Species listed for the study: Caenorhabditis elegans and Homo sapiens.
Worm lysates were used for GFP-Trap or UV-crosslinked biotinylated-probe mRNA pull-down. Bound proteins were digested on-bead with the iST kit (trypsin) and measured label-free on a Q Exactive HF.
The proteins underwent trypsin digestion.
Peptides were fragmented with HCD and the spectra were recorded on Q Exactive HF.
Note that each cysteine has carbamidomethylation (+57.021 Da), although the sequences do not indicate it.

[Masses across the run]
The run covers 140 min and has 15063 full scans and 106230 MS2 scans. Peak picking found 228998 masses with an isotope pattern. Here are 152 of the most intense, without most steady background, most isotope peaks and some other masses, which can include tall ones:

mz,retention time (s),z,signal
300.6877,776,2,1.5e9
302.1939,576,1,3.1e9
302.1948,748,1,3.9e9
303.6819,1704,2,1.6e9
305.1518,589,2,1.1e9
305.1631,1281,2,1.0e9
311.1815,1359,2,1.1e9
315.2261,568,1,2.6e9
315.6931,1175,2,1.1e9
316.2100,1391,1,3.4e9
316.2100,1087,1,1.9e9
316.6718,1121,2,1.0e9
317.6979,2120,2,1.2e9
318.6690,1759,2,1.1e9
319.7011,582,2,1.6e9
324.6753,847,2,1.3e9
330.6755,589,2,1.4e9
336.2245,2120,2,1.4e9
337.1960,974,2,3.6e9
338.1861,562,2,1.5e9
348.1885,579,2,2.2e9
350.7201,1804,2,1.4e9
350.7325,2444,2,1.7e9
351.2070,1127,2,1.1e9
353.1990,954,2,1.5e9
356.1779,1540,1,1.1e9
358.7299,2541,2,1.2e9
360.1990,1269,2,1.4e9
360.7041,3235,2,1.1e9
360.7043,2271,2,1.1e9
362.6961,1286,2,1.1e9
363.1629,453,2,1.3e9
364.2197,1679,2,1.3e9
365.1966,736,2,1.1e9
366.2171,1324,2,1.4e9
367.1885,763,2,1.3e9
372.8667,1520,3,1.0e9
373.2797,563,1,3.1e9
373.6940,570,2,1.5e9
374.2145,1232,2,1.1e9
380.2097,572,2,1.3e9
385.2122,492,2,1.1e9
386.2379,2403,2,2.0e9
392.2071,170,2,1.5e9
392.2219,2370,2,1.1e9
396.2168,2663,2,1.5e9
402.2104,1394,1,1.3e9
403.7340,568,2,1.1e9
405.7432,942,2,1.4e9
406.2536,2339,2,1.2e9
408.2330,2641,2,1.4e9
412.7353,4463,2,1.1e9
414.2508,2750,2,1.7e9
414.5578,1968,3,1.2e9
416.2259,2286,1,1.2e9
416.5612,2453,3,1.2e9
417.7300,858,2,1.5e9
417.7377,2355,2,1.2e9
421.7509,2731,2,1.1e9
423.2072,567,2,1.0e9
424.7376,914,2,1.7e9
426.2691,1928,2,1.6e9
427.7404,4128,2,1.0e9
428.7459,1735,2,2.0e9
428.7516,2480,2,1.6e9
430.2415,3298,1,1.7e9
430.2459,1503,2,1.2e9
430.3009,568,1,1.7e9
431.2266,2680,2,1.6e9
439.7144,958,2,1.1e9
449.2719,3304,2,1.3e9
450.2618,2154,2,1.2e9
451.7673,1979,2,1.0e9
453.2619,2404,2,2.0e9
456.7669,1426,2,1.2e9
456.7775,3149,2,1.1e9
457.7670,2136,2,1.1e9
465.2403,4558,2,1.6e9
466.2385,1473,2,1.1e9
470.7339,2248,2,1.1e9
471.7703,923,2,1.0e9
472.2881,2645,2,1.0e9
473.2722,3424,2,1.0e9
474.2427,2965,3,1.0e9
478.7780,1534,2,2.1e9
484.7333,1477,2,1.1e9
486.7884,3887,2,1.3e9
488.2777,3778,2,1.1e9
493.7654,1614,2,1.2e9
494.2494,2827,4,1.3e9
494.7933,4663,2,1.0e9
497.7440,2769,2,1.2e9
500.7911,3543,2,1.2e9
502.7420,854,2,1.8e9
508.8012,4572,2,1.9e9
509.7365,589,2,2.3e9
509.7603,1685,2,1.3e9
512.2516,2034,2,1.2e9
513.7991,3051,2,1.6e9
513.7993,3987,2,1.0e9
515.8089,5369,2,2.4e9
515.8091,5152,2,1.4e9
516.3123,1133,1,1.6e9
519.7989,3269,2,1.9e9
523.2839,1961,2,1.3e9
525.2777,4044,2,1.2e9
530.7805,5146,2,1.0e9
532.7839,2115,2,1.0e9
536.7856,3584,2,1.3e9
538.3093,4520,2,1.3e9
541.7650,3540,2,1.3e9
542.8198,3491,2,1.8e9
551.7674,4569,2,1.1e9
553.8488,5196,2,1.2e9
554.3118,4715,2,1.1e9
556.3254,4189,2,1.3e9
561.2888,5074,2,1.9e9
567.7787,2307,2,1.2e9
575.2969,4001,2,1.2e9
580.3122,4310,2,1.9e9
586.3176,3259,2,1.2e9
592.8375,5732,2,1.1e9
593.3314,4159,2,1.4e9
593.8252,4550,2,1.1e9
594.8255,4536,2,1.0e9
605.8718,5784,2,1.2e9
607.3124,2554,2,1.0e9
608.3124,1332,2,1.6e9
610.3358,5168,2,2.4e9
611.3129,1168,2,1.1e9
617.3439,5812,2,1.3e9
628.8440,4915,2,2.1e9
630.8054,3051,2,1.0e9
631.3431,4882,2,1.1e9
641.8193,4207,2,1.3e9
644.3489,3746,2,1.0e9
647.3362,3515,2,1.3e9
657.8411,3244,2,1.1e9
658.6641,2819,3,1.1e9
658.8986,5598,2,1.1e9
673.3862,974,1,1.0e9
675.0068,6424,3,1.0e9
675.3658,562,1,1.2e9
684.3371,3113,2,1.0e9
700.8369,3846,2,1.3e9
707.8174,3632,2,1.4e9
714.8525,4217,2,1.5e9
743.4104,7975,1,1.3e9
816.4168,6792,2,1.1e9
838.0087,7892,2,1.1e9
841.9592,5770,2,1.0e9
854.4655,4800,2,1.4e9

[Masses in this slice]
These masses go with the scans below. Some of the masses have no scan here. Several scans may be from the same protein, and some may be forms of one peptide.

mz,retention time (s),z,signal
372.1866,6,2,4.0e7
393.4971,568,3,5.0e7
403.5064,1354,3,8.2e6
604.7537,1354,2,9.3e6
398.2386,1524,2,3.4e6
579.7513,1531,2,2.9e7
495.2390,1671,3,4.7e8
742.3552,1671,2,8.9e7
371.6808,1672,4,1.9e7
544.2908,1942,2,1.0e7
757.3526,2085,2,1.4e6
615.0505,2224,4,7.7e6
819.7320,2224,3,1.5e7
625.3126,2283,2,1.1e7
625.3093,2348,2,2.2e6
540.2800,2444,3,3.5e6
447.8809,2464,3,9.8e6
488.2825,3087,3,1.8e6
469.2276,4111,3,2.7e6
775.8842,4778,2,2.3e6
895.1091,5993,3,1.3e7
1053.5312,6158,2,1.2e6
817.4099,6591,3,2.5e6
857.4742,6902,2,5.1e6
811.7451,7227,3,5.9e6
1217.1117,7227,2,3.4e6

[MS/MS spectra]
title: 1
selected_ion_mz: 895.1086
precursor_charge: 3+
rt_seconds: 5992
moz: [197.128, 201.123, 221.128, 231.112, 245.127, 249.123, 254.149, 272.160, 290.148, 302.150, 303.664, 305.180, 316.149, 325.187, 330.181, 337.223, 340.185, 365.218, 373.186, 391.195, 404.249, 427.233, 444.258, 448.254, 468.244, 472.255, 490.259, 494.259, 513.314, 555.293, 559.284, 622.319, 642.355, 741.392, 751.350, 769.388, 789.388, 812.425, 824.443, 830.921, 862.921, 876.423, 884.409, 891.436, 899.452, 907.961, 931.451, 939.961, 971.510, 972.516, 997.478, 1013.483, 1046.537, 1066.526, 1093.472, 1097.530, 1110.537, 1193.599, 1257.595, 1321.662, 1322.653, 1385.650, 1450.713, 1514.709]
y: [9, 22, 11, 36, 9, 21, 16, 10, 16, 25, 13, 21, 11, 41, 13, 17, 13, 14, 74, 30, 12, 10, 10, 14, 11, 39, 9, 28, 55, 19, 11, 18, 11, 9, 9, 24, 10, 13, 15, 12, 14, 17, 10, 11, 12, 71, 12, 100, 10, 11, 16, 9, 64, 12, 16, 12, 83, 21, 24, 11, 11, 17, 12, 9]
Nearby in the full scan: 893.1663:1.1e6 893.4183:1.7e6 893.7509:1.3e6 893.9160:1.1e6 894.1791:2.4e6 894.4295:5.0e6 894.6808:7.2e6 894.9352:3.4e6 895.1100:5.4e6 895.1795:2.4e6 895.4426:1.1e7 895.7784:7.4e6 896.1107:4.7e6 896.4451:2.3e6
Likeliest peptide: AAFTVSLDPGPLEQFPHSM[+15.9949]EPQLR, 0.99
Peaks accounted for: y4+ = 513.314; y5+ +E = 642.355; y6+ +M[+15.9949] = 789.388; y7+ +S = 876.423; y8+ +H = 1013.483; y9+ +P = 1110.537; y10+ +F = 1257.595; y11+ +Q = 1385.650; y12+ +E = 1514.709; y14++ +PL = 862.921; y15++ +G = 891.436; y16++ +P = 939.961; y17++ +D = 997.478; y19++ +SL = 1097.530; b3+ +AAF = 290.148; b4+ +T = 391.195; b5+ +V = 490.259; y7-CH4SO+ = 812.425; y9-CH4SO+ = 1046.537; y10-CH4SO+ = 1193.599; y11-CH4SO+ = 1321.662; y14-CH4SO++ = 830.921; y16-CH4SO++ = 907.961; y16-NH3++ = 931.451; b4-H2O+ = 373.186; b5-H2O+ = 472.255; b6-H2O+ = 559.284; TV internal = 201.123; FT-CO internal = 221.128; FT-H2O internal = 231.112; FP internal = 245.127; FT internal = 249.123; SLD internal = 316.149; PLE internal = 340.185; PGPL internal = 365.218; PLEQ internal = 468.244; PGPLE internal = 494.259; PGPLEQ internal = 622.319

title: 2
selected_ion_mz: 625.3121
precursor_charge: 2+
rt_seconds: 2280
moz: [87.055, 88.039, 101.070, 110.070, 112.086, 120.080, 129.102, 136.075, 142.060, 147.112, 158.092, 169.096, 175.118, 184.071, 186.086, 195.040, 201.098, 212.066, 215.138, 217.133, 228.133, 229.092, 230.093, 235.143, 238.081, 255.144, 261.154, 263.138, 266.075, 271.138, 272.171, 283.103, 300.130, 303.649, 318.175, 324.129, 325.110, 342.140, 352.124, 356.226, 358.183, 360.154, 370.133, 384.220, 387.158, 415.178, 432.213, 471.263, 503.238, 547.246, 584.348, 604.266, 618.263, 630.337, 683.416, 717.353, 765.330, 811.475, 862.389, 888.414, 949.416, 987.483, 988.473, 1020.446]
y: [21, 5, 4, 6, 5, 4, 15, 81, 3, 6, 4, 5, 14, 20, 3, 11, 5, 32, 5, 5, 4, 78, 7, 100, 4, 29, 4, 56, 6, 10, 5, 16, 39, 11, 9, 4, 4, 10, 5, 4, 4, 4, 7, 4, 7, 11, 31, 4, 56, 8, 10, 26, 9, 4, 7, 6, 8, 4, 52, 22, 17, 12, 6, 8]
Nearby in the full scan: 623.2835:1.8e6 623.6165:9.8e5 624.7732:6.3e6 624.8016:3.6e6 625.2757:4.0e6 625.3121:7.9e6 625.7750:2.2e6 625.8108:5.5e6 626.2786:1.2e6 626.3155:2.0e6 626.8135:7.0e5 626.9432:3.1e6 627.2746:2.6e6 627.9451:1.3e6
Likeliest peptide: VYVGNLGN[+0.9840]NGNK, 0.80; else VYVGNLGNN[+0.9840]GNK, 0.20
Localization is not certain.
Peaks accounted for (top candidate): y1+ +K = 147.112; y2+ +N = 261.154; y3+ +G = 318.175; y5+ +N[+0.9840]N = 547.246; y6+ +G = 604.266; y7+ +L = 717.353; y9+ +GN = 888.414; y10+ +V = 987.483; b2+ +VY = 263.138; y1-H2O+ = 129.102; a2+ = 235.143; VGN internal = 271.138; VGNL internal = 384.220; immonium N = 87.055; immonium Y = 136.075

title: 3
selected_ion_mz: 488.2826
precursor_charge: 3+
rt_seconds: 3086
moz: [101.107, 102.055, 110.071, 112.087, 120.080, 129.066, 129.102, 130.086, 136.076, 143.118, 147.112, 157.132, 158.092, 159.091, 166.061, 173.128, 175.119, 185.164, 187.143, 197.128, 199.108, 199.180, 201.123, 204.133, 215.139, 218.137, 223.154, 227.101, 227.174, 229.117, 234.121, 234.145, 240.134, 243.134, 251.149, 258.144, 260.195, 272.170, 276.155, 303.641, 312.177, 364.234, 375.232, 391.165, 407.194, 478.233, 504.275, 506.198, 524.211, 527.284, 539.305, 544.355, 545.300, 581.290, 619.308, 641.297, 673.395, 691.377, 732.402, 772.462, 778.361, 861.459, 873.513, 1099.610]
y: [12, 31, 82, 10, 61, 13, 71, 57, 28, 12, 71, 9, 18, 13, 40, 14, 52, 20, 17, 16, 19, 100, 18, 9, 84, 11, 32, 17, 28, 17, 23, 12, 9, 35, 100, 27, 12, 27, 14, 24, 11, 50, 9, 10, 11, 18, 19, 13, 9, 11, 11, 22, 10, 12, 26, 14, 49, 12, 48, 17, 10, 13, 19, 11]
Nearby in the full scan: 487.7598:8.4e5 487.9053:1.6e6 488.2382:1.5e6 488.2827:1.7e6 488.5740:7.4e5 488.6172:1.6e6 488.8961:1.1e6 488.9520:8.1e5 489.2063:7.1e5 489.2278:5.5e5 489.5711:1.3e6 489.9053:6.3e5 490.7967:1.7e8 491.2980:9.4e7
Likeliest peptide: IHLPETVEQLRK, 0.99
Peaks accounted for: y1+ +K = 147.112; y4+ +QLR = 544.355; y5+ +E = 673.395; y6+ +V = 772.462; y7+ +T = 873.513; y9+ +PE = 1099.610; b2+ +IH = 251.149; b3+ +L = 364.234; b6+ +PET = 691.377; y1-H2O+ = 129.102; y1-NH3+ = 130.086; a2+ = 223.154; immonium K = 101.107; immonium E = 102.055; immonium H = 110.071; immonium R-NH3 = 112.087

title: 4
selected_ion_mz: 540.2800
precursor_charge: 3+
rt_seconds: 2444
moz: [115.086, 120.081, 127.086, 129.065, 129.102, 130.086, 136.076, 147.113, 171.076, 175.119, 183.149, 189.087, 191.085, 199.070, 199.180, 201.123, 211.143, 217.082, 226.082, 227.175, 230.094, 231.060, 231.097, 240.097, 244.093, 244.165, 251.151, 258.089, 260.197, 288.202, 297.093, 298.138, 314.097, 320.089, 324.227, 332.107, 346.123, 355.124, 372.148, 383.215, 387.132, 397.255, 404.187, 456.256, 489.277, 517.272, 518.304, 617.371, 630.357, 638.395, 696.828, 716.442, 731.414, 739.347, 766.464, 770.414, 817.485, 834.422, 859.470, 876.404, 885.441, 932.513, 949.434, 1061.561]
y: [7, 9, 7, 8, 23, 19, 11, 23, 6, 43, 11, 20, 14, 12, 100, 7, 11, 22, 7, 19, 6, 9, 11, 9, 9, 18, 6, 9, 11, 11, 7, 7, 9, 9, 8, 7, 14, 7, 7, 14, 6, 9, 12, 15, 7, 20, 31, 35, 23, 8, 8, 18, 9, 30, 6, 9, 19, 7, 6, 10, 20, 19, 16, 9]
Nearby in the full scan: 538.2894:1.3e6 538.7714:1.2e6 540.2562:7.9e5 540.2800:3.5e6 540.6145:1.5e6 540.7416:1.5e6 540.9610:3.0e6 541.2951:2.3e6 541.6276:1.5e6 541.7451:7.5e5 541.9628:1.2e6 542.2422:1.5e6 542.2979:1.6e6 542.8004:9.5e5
Likeliest peptide: ILDDTEDTVVSQRK, 0.99
Peaks accounted for: y1+ +K = 147.113; y4+ +SQR = 518.304; y5+ +V = 617.371; y6+ +V = 716.442; y7+ +T = 817.485; y8+ +D = 932.513; y9+ +E = 1061.561; y12++ +DDT = 696.828; b2+ +IL = 227.175; y1-H2O+ = 129.102; y1-NH3+ = 130.086; a2+ = 199.180; DDT-H2O internal = 314.097; DDT internal = 332.107; DTE internal = 346.123

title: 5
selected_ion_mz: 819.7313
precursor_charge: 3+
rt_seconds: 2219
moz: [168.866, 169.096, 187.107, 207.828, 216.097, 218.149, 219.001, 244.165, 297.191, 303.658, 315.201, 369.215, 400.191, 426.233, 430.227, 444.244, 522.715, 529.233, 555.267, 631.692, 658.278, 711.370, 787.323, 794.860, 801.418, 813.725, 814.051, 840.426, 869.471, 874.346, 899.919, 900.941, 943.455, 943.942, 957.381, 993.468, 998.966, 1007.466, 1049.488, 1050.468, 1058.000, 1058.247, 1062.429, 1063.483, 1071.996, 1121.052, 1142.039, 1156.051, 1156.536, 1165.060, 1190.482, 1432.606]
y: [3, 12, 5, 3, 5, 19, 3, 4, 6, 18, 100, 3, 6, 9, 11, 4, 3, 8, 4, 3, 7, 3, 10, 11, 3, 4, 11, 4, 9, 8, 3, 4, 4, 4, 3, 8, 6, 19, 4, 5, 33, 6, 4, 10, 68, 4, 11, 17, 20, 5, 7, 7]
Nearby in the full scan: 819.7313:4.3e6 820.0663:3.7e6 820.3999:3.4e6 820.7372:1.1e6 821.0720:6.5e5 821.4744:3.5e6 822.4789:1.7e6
Likeliest peptide: RNEEEESTSQIERPLSQEPAK, 0.99
Peaks accounted for: y2+ +AK = 218.149; y3+ +P = 315.201; y4+ +E = 444.244; y8+ = 869.471; b3+ +RNE = 400.191; b4+ +E = 529.233; b5+ +E = 658.278; b6+ +E = 787.323; b7+ +S = 874.346; b9+ +TS = 1062.429; b10+ +Q = 1190.482; b12+ +IE = 1432.606; b13++ +R = 794.860; b15++ +PL = 899.919; b16++ +S = 943.455; b17++ +Q = 1007.466; b18++ +E = 1071.996; b20++ +PA = 1156.051; y3-H2O+ = 297.191; y4-H2O+ = 426.233; y5-NH3+ = 555.267; y20-H2O++ = 1142.039; b8-H2O+ = 957.381; b9-H2O++ = 522.715; b17-NH3++ = 998.966; b18-NH3++ = 1063.483; prec-H2O+++ = 813.725; prec-NH3+++ = 814.051; PA internal = 169.096; SQ internal = 216.097; TSQI internal = 430.227

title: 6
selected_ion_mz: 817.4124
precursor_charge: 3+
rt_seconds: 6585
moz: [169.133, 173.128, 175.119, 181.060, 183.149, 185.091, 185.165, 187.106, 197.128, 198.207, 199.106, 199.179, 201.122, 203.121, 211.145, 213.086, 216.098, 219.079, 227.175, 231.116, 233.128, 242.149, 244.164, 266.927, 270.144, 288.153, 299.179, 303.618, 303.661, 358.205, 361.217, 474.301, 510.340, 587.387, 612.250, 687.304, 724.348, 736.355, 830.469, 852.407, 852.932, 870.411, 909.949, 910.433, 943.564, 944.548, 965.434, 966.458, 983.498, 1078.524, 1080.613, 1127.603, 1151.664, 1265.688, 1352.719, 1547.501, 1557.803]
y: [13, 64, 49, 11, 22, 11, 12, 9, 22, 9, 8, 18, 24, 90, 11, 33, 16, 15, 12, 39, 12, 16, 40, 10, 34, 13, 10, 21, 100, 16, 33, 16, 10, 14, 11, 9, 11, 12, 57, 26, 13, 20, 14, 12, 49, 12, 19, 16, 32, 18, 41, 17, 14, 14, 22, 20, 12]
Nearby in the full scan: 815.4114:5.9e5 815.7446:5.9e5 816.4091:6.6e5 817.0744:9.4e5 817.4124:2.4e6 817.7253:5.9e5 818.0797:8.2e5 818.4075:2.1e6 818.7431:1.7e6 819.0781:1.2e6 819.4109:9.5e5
Likeliest peptide: VMSSLLDM[+15.9949]GFSNAHINELLSVR via the M+1 peak, 0.98
Peaks accounted for: y1+ +R = 175.119; y3+ +SV = 361.217; y4+ +L = 474.301; y5+ +L = 587.387; y7+ +NE = 830.469; y8+ +I = 943.564; y9+ +H = 1080.613; y10+ +A = 1151.664; y11+ +N = 1265.688; y12+ +S = 1352.719; y16++ = 909.949; b2+ +VM = 231.116; a2+ = 203.121; SSL-H2O internal = 270.144; SSL internal = 288.153

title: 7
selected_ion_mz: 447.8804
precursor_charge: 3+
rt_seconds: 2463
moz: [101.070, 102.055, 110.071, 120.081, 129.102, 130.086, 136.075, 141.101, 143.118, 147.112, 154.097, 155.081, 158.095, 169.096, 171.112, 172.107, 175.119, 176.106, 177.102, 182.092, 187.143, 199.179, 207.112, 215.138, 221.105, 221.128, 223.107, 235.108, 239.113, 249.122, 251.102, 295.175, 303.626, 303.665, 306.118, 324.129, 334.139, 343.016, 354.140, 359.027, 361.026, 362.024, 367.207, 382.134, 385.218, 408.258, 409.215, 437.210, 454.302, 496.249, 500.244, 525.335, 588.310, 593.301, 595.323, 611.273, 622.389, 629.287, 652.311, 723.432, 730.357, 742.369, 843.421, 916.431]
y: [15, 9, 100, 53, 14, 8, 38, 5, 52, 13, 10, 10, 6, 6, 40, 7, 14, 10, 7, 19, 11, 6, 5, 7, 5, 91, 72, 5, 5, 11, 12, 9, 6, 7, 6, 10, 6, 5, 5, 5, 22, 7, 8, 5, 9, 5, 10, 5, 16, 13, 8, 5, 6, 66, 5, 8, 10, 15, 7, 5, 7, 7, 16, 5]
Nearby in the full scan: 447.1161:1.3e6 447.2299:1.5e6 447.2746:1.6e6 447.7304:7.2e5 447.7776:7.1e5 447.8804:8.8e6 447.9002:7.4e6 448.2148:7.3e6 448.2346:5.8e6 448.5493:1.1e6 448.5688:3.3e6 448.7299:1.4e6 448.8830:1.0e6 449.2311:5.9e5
Likeliest peptide: TFSYTLEDHTK, 0.99
Peaks accounted for: y1+ +K = 147.112; y3+ +HT = 385.218; y4+ +D = 500.244; y5+ +E = 629.287; y6+ +L = 742.369; y7+ +T = 843.421; b2+ +TF = 249.122; y1-H2O+ = 129.102; y1-NH3+ = 130.086; y3-H2O+ = 367.207; y5-H2O+ = 611.273; a2+ = 221.128; DHT internal = 354.140; EDH internal = 382.134; immonium E = 102.055; immonium H = 110.071; immonium F = 120.081; immonium Y = 136.075
Further peaks fit a co-eluting peptide: AVTPAPPIK (2+, m/z 447.28): b2+ = 171.112; y4+ = 454.302; y5+ = 525.335; y6+ = 622.389; y7+ = 723.432

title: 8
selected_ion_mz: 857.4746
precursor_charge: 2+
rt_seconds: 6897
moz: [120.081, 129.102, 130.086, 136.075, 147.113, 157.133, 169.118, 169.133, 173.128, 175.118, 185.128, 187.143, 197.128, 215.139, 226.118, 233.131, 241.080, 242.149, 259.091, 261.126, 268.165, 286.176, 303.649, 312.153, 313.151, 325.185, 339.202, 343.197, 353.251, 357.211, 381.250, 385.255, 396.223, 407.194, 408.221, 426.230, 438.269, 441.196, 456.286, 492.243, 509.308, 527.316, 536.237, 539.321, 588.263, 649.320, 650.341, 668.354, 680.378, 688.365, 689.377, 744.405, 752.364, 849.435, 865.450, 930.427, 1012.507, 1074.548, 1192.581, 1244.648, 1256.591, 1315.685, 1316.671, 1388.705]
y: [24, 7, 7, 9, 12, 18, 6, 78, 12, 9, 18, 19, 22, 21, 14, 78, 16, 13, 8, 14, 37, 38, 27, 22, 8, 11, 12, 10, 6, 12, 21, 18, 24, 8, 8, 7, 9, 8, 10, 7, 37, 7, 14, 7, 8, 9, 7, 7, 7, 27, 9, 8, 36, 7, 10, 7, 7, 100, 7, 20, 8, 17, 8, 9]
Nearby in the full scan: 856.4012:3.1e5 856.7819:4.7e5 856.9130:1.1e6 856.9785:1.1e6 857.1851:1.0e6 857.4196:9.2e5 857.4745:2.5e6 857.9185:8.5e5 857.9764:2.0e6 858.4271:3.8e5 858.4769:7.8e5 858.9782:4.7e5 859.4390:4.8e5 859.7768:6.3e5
Likeliest peptide: no confident match

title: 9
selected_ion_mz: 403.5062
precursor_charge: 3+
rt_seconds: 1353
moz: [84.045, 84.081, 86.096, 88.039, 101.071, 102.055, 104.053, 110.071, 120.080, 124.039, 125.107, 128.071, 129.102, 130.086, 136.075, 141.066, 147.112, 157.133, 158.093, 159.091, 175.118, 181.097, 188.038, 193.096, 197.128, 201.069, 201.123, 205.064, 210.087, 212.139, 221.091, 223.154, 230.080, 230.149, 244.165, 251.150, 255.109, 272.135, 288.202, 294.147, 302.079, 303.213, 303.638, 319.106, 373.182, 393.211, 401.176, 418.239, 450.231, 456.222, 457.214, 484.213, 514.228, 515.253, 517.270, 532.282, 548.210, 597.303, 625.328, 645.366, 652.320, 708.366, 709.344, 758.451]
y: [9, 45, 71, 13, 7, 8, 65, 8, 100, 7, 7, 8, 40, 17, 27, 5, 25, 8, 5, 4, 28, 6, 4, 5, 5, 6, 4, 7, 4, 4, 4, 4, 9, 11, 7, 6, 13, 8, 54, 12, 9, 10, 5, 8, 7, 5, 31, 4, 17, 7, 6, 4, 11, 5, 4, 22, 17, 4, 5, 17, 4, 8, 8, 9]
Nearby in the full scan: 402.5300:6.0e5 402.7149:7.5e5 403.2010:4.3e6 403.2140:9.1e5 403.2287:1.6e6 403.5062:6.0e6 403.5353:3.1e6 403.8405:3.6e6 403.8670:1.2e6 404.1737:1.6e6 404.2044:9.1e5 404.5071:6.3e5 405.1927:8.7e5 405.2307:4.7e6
Likeliest peptide: DREM[+15.9949]FGYM[+15.9949]K, 0.99
Peaks accounted for: y1+ +K = 147.112; y2+ +M[+15.9949] = 294.147; y3+ +Y = 457.214; y4+ +G = 514.228; b2+ +DR = 272.135; b3+ +E = 401.176; b4+ +M[+15.9949] = 548.210; y1-H2O+ = 129.102; y1-NH3+ = 130.086; y2-CH4SO+ = 230.149; y3-CH4SO+ = 393.211; y4-CH4SO+ = 450.231; y5-CH4SO+ = 597.303; b2-NH3+ = 255.109; b4-CH4SO+ = 484.213; a1+ = 88.039; a3+ = 373.182; immonium E-H2O = 84.045; immonium K-NH3 = 84.081; immonium E = 102.055; immonium M = 104.053; immonium F = 120.080; immonium Y = 136.075

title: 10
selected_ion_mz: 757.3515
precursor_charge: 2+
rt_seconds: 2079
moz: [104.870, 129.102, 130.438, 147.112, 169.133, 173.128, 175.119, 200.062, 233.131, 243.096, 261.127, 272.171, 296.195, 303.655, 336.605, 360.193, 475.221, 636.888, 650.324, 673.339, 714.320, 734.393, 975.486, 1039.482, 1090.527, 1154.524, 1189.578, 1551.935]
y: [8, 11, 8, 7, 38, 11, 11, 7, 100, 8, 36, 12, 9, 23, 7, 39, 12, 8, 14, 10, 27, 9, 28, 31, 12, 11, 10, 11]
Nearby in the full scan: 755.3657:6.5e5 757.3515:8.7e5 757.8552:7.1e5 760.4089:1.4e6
Likeliest peptide: M[+15.9949]IVDPVEPHGEM[+15.9949]K, 0.40; else something else, 0.60
Peaks accounted for: y1+ +K = 147.112; y6+ = 714.320; y9+ +PVE = 1039.482; b2+ +M[+15.9949]I = 261.127; b3+ +V = 360.193; b4+ +D = 475.221; y1-H2O+ = 129.102; y6-CH4SO+ = 650.324; y9-CH4SO+ = 975.486; y11-CH4SO+ = 1189.578; b3-CH4SO+ = 296.195; a2+ = 233.131

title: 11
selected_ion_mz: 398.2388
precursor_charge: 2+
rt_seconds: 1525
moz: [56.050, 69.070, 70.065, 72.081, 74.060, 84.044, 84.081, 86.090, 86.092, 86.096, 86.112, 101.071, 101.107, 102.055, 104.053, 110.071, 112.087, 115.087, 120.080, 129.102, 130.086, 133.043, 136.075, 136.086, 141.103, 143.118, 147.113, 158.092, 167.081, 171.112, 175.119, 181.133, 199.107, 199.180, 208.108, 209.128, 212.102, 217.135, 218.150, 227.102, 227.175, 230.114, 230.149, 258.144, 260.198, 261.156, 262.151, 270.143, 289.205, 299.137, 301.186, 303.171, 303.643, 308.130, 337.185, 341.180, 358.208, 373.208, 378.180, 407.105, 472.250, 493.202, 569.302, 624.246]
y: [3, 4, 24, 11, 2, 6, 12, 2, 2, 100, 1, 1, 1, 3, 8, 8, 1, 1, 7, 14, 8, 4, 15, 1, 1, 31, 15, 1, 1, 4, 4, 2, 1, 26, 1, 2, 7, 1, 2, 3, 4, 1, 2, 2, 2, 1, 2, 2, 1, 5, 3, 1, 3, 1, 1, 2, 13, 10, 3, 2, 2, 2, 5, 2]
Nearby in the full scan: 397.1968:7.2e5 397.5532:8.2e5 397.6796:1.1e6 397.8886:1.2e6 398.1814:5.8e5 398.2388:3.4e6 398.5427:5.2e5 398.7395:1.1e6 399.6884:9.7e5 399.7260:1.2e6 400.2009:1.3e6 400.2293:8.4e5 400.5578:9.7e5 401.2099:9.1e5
Likeliest peptide: LIPNPNK, 0.98
Peaks accounted for: y1+ +K = 147.113; y2+ +N = 261.156; y3+ +P = 358.208; y4+ +N = 472.250; y5+ +P = 569.302; b2+ +LI = 227.175; y1-H2O+ = 129.102; y1-NH3+ = 130.086; y3-NH3+ = 341.180; a2+ = 199.180; PN internal = 212.102; immonium P = 70.065; immonium K-NH3 = 84.081; immonium L/I = 86.096; immonium K = 101.107

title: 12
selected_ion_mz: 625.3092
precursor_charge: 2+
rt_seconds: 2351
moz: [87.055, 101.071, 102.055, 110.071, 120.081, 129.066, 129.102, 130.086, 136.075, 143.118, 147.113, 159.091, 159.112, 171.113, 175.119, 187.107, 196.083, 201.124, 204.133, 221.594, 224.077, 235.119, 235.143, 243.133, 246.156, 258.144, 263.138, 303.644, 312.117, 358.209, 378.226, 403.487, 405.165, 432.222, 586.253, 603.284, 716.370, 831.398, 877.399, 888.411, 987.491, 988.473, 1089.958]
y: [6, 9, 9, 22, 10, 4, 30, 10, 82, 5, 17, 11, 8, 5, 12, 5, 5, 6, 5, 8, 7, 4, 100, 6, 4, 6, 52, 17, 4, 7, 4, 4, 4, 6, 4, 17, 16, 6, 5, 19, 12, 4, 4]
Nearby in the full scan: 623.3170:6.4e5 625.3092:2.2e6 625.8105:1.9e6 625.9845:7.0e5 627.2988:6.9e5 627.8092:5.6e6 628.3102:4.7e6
Likeliest peptide: VYVGN[+0.9840]LGNNGNK, 0.99
Peaks accounted for: y1+ +K = 147.113; y4+ +NGN = 432.222; y6+ +GN = 603.284; y7+ +L = 716.370; y8+ +N[+0.9840] = 831.398; y9+ +G = 888.411; y10+ +V = 987.491; b2+ +VY = 263.138; y1-H2O+ = 129.102; y1-NH3+ = 130.086; y6-NH3+ = 586.253; a2+ = 235.143; LG-CO internal = 143.118; LG internal = 171.113; immonium N = 87.055; immonium Y = 136.075

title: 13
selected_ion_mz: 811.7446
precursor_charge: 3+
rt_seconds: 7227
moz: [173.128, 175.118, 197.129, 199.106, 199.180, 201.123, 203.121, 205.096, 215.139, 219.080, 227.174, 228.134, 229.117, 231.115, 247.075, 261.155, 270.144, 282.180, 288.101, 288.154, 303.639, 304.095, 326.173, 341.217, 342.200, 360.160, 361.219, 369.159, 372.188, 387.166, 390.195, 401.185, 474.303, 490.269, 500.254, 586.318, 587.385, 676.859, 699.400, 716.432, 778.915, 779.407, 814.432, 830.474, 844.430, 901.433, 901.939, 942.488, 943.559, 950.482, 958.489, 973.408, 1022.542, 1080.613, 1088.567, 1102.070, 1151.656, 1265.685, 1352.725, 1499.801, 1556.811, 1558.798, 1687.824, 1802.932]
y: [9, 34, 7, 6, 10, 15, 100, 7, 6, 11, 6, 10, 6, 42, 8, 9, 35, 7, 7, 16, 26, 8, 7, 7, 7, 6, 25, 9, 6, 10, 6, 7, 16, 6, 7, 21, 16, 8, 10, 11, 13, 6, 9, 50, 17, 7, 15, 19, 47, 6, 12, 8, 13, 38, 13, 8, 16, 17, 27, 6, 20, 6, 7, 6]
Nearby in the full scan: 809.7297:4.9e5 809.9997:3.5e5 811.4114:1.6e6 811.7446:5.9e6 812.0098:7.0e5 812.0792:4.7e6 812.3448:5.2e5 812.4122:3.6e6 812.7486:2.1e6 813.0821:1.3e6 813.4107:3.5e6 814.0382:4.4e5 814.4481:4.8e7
Likeliest peptide: VMSSLLDMGFSNAHINELLSVR, 0.99
Peaks accounted for: y1+ +R = 175.118; y3+ +SV = 361.219; y4+ +L = 474.303; y5+ +L = 587.385; y6+ +E = 716.432; y7+ +N = 830.474; y8+ +I = 943.559; y9+ +H = 1080.613; y10+ +A = 1151.656; y11+ +N = 1265.685; y12+ +S = 1352.725; y12++ = 676.859; y13+ +F = 1499.801; y14+ +G = 1556.811; y14++ = 778.915; y15++ +M = 844.430; y16++ +D = 901.939; y17++ +L = 958.489; y20++ +SSL = 1102.070; b2+ +VM = 231.115; y6-NH3+ = 699.400; b4-H2O+ = 387.166; b5-H2O+ = 500.254; a2+ = 203.121; SL-CO internal = 173.128; LL-CO internal = 199.180; SL internal = 201.123; GF internal = 205.096; MS internal = 219.080; LL internal = 227.174; IN internal = 228.134; LD internal = 229.117; DM internal = 247.075; SSL-H2O internal = 270.144; SSL internal = 288.154; DMG internal = 304.095; LLD internal = 342.200; LDM internal = 360.160

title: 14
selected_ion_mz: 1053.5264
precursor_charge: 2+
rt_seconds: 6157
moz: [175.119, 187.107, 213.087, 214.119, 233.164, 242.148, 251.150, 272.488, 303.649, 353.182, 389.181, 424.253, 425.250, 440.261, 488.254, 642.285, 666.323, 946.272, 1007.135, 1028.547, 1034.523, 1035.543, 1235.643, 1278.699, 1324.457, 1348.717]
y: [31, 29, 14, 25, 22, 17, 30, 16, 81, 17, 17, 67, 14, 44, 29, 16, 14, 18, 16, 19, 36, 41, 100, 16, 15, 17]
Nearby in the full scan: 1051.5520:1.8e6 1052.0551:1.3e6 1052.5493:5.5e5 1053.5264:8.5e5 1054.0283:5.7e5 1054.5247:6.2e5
Likeliest peptide: no confident match

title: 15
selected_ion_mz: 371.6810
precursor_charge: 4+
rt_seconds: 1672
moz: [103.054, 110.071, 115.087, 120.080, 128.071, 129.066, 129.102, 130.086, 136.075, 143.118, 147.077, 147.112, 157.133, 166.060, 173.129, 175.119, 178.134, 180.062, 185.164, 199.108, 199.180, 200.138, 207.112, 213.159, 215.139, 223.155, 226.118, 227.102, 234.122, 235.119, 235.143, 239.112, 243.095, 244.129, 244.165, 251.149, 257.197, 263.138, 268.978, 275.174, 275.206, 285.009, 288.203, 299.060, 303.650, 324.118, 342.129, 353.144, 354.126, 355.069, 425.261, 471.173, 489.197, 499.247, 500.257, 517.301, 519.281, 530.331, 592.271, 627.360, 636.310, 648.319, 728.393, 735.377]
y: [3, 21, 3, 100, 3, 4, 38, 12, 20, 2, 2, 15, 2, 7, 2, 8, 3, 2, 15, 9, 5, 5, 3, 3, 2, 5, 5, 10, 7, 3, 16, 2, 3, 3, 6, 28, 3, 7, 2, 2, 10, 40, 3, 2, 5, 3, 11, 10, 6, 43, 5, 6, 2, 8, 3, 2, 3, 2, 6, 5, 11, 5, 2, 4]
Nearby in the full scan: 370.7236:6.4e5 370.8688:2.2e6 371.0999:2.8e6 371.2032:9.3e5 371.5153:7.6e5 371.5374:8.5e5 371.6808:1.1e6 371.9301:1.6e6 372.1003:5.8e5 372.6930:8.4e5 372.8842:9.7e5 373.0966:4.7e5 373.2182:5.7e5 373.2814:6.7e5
Likeliest peptide: LHPEDFPEEDKK, 0.99
Peaks accounted for: y1+ +K = 147.112; y2+ +K = 275.206; y4+ +ED = 519.281; y5+ +E = 648.319; b2+ +LH = 251.149; b5+ +PED = 592.271; y1-H2O+ = 129.102; y1-NH3+ = 130.086; y2-H2O+ = 257.197; a2+ = 223.155; PED-H2O internal = 324.118; PED internal = 342.129; PEED internal = 471.173; PEDF internal = 489.197; immonium H = 110.071; immonium F = 120.080

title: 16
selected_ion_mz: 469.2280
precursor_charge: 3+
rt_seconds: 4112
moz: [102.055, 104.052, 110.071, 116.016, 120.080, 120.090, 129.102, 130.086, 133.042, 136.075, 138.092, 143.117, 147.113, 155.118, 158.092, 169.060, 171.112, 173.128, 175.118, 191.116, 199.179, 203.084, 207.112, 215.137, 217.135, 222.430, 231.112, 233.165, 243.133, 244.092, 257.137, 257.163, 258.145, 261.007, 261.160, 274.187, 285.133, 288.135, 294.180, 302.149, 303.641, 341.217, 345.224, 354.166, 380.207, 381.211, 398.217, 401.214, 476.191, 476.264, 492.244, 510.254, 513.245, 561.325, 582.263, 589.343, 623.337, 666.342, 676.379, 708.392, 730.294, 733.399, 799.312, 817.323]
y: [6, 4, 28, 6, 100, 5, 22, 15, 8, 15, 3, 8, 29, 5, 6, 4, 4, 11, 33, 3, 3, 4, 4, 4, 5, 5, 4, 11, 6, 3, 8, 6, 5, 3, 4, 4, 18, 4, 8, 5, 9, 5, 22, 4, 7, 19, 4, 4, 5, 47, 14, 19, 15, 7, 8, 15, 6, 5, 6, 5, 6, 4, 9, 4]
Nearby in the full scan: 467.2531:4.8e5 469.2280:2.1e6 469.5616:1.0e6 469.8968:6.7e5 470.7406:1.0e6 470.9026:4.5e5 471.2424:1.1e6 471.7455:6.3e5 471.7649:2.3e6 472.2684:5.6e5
Likeliest peptide: HFLDCGSIMAVR, 0.99
Peaks accounted for: y1+ +R = 175.118; y2+ +V = 274.187; y3+ +A = 345.224; y4+ +M = 476.264; y5+ +I = 589.343; y6+ +S = 676.379; y7+ +G = 733.399; b2+ +HF = 285.133; b3+ +L = 398.217; b4+ +D = 513.245; b6+ +CG = 730.294; b7+ +S = 817.323; y1-NH3+ = 158.092; y2-NH3+ = 257.163; b3-H2O+ = 380.207; b7-H2O+ = 799.312; a2+ = 257.137; AV-CO internal = 143.117; AV internal = 171.112; MA internal = 203.084; FL-CO internal = 233.165; GSI internal = 258.145; FL internal = 261.160; immonium M = 104.052; immonium H = 110.071; immonium F = 120.080; immonium C(cam) = 133.042

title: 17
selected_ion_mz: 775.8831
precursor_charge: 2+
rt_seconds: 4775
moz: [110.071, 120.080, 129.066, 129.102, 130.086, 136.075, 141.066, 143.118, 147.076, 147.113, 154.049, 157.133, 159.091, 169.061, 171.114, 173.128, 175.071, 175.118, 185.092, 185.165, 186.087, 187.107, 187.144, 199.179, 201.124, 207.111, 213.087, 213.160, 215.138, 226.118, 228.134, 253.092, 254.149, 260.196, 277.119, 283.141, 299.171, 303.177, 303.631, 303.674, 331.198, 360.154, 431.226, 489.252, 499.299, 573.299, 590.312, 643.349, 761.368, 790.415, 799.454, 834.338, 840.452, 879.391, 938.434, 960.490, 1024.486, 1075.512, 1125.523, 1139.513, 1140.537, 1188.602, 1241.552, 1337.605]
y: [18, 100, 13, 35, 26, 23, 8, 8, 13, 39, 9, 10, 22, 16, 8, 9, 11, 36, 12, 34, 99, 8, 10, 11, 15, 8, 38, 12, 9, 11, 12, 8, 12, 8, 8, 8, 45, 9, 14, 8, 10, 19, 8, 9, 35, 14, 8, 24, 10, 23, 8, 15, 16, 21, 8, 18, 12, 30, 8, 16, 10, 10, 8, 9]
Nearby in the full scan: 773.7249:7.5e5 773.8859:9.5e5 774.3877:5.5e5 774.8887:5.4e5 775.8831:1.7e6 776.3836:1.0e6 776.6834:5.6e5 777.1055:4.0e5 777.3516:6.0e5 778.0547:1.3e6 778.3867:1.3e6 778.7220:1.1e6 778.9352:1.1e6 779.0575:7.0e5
Likeliest peptide: ANLLDSM[+15.9949]FGSPGGLR, 0.99
Peaks accounted for: y1+ +R = 175.118; y5+ = 499.299; y7+ +GS = 643.349; y8+ +F = 790.415; y10+ +SM[+15.9949] = 1024.486; y11+ +D = 1139.513; b2+ +AN = 186.087; b3+ +L = 299.171; y10-CH4SO+ = 960.490; y11-CH4SO+ = 1075.512; y12-CH4SO+ = 1188.602; b2-NH3+ = 169.061; GGL internal = 228.134; immonium F = 120.080

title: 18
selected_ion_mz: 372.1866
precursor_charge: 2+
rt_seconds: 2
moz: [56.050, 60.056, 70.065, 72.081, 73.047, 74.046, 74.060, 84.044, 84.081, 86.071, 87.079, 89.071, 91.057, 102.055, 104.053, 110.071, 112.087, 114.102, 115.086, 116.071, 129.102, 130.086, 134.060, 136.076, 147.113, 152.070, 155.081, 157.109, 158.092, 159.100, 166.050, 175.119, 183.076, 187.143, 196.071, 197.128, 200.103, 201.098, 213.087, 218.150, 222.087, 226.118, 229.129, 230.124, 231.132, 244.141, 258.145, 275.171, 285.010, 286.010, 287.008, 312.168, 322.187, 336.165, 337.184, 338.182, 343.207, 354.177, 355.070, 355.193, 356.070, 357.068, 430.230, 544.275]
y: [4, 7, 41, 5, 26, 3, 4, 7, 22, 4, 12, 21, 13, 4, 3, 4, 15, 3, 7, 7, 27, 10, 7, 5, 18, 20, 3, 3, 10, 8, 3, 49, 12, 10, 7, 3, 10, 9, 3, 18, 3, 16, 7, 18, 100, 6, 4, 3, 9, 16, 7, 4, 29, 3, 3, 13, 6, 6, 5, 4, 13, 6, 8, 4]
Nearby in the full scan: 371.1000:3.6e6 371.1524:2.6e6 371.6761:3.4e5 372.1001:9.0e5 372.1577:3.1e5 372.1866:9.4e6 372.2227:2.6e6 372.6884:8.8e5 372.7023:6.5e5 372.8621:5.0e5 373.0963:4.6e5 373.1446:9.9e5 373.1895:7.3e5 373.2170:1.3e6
Likeliest peptide: AQNPDAK, 0.95
Peaks accounted for: y1+ +K = 147.113; y2+ +A = 218.150; y4+ +PD = 430.230; y5+ +N = 544.275; b2+ +AQ = 200.103; y1-H2O+ = 129.102; y1-NH3+ = 130.086; b2-NH3+ = 183.076; immonium P = 70.065; immonium Q-NH3 = 84.044; immonium K-NH3 = 84.081

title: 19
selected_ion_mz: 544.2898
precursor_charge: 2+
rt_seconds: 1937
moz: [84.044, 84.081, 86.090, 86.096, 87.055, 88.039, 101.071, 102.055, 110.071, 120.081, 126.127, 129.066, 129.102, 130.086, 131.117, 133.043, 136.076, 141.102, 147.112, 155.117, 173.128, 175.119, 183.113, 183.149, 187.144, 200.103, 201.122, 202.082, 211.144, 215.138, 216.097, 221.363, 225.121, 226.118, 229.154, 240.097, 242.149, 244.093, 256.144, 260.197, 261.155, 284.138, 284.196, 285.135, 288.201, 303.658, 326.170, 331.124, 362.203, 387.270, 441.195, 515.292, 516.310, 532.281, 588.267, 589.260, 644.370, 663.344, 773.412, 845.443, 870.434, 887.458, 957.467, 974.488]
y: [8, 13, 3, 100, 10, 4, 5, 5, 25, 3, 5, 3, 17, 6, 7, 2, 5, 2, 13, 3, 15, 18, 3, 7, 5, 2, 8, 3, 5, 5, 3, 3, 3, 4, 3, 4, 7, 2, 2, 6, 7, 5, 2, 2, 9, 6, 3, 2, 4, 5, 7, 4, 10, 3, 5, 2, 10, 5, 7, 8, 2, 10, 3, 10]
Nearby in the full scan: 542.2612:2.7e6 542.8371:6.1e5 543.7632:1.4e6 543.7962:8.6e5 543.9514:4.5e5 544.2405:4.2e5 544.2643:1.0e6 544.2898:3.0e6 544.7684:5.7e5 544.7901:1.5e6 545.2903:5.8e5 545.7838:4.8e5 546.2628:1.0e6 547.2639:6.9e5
Likeliest peptide: LSNEQEVLR, 0.99
Peaks accounted for: y1+ +R = 175.119; y2+ +L = 288.201; y3+ +V = 387.270; y4+ +E = 516.310; y5+ +Q = 644.370; y6+ +E = 773.412; y7+ +N = 887.458; y8+ +S = 974.488; b2+ +LS = 201.122; y7-NH3+ = 870.434; y8-NH3+ = 957.467; b2-H2O+ = 183.113; a2+ = 173.128; SN internal = 202.082; NE-CO internal = 216.097; NE internal = 244.093; SNE internal = 331.124; immonium E-H2O = 84.044; immonium L/I = 86.096; immonium N = 87.055; immonium Q = 101.071; immonium E = 102.055

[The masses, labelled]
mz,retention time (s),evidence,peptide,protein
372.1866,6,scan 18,AQNPDAK,TFAM
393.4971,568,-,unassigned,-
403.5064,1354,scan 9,DREM[+15.9949]FGYM[+15.9949]K,NDUFC2 (or a close relative)
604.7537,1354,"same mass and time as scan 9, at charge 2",DREM[+15.9949]FGYM[+15.9949]K,NDUFC2 (or a close relative)
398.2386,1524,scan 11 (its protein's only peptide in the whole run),LIPNPNK,RPP38 (rests on one peptide)
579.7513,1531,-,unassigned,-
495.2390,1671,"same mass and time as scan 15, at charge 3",LHPEDFPEEDKK,NDUFC2
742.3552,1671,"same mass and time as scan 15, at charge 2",LHPEDFPEEDKK,NDUFC2
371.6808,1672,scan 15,LHPEDFPEEDKK,NDUFC2
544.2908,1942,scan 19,LSNEQEVLR,TMEM143
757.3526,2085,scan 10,M[+15.9949]IVDPVEPHGEM[+15.9949]K (only a guess),"TRIM28, if the peptide is right"
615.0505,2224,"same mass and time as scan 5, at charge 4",RNEEEESTSQIERPLSQEPAK,RBM34
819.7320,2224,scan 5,RNEEEESTSQIERPLSQEPAK,RBM34
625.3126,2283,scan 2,VYVGNLGN[+0.9840]NGNK (site uncertain),SRSF3
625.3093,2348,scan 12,VYVGN[+0.9840]LGNNGNK,SRSF3
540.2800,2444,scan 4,ILDDTEDTVVSQRK,RBM34
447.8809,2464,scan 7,TFSYTLEDHTK,KEAP1
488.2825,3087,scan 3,IHLPETVEQLRK,CASK
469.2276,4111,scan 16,HFLDCGSIMAVR,RBM34
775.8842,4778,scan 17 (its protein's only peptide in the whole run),ANLLDSM[+15.9949]FGSPGGLR,PATZ1 (rests on one peptide)
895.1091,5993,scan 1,AAFTVSLDPGPLEQFPHSM[+15.9949]EPQLR,MRTO4
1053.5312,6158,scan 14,unassigned,-
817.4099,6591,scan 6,VMSSLLDM[+15.9949]GFSNAHINELLSVR via the M+1 peak,MTERF4
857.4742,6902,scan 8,unassigned,-
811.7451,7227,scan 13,VMSSLLDMGFSNAHINELLSVR,MTERF4
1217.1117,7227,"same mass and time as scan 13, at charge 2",VMSSLLDMGFSNAHINELLSVR,MTERF4

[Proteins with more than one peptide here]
- Scans 4, 5 and 16: 3 peptides of RNA-binding protein 34 (RBM34, P42696, Homo sapiens). These scans cover residues 84-104, 157-170 and 306-317 of its 430 residues.
- Scans 9 and 15: 2 peptides of NADH dehydrogenase [ubiquinone] 1 subunit C2 (NDUFC2, O95298, Homo sapiens). These scans cover residues 86-106 of its 119 residues. 1 of the peptides could also come from a close relative.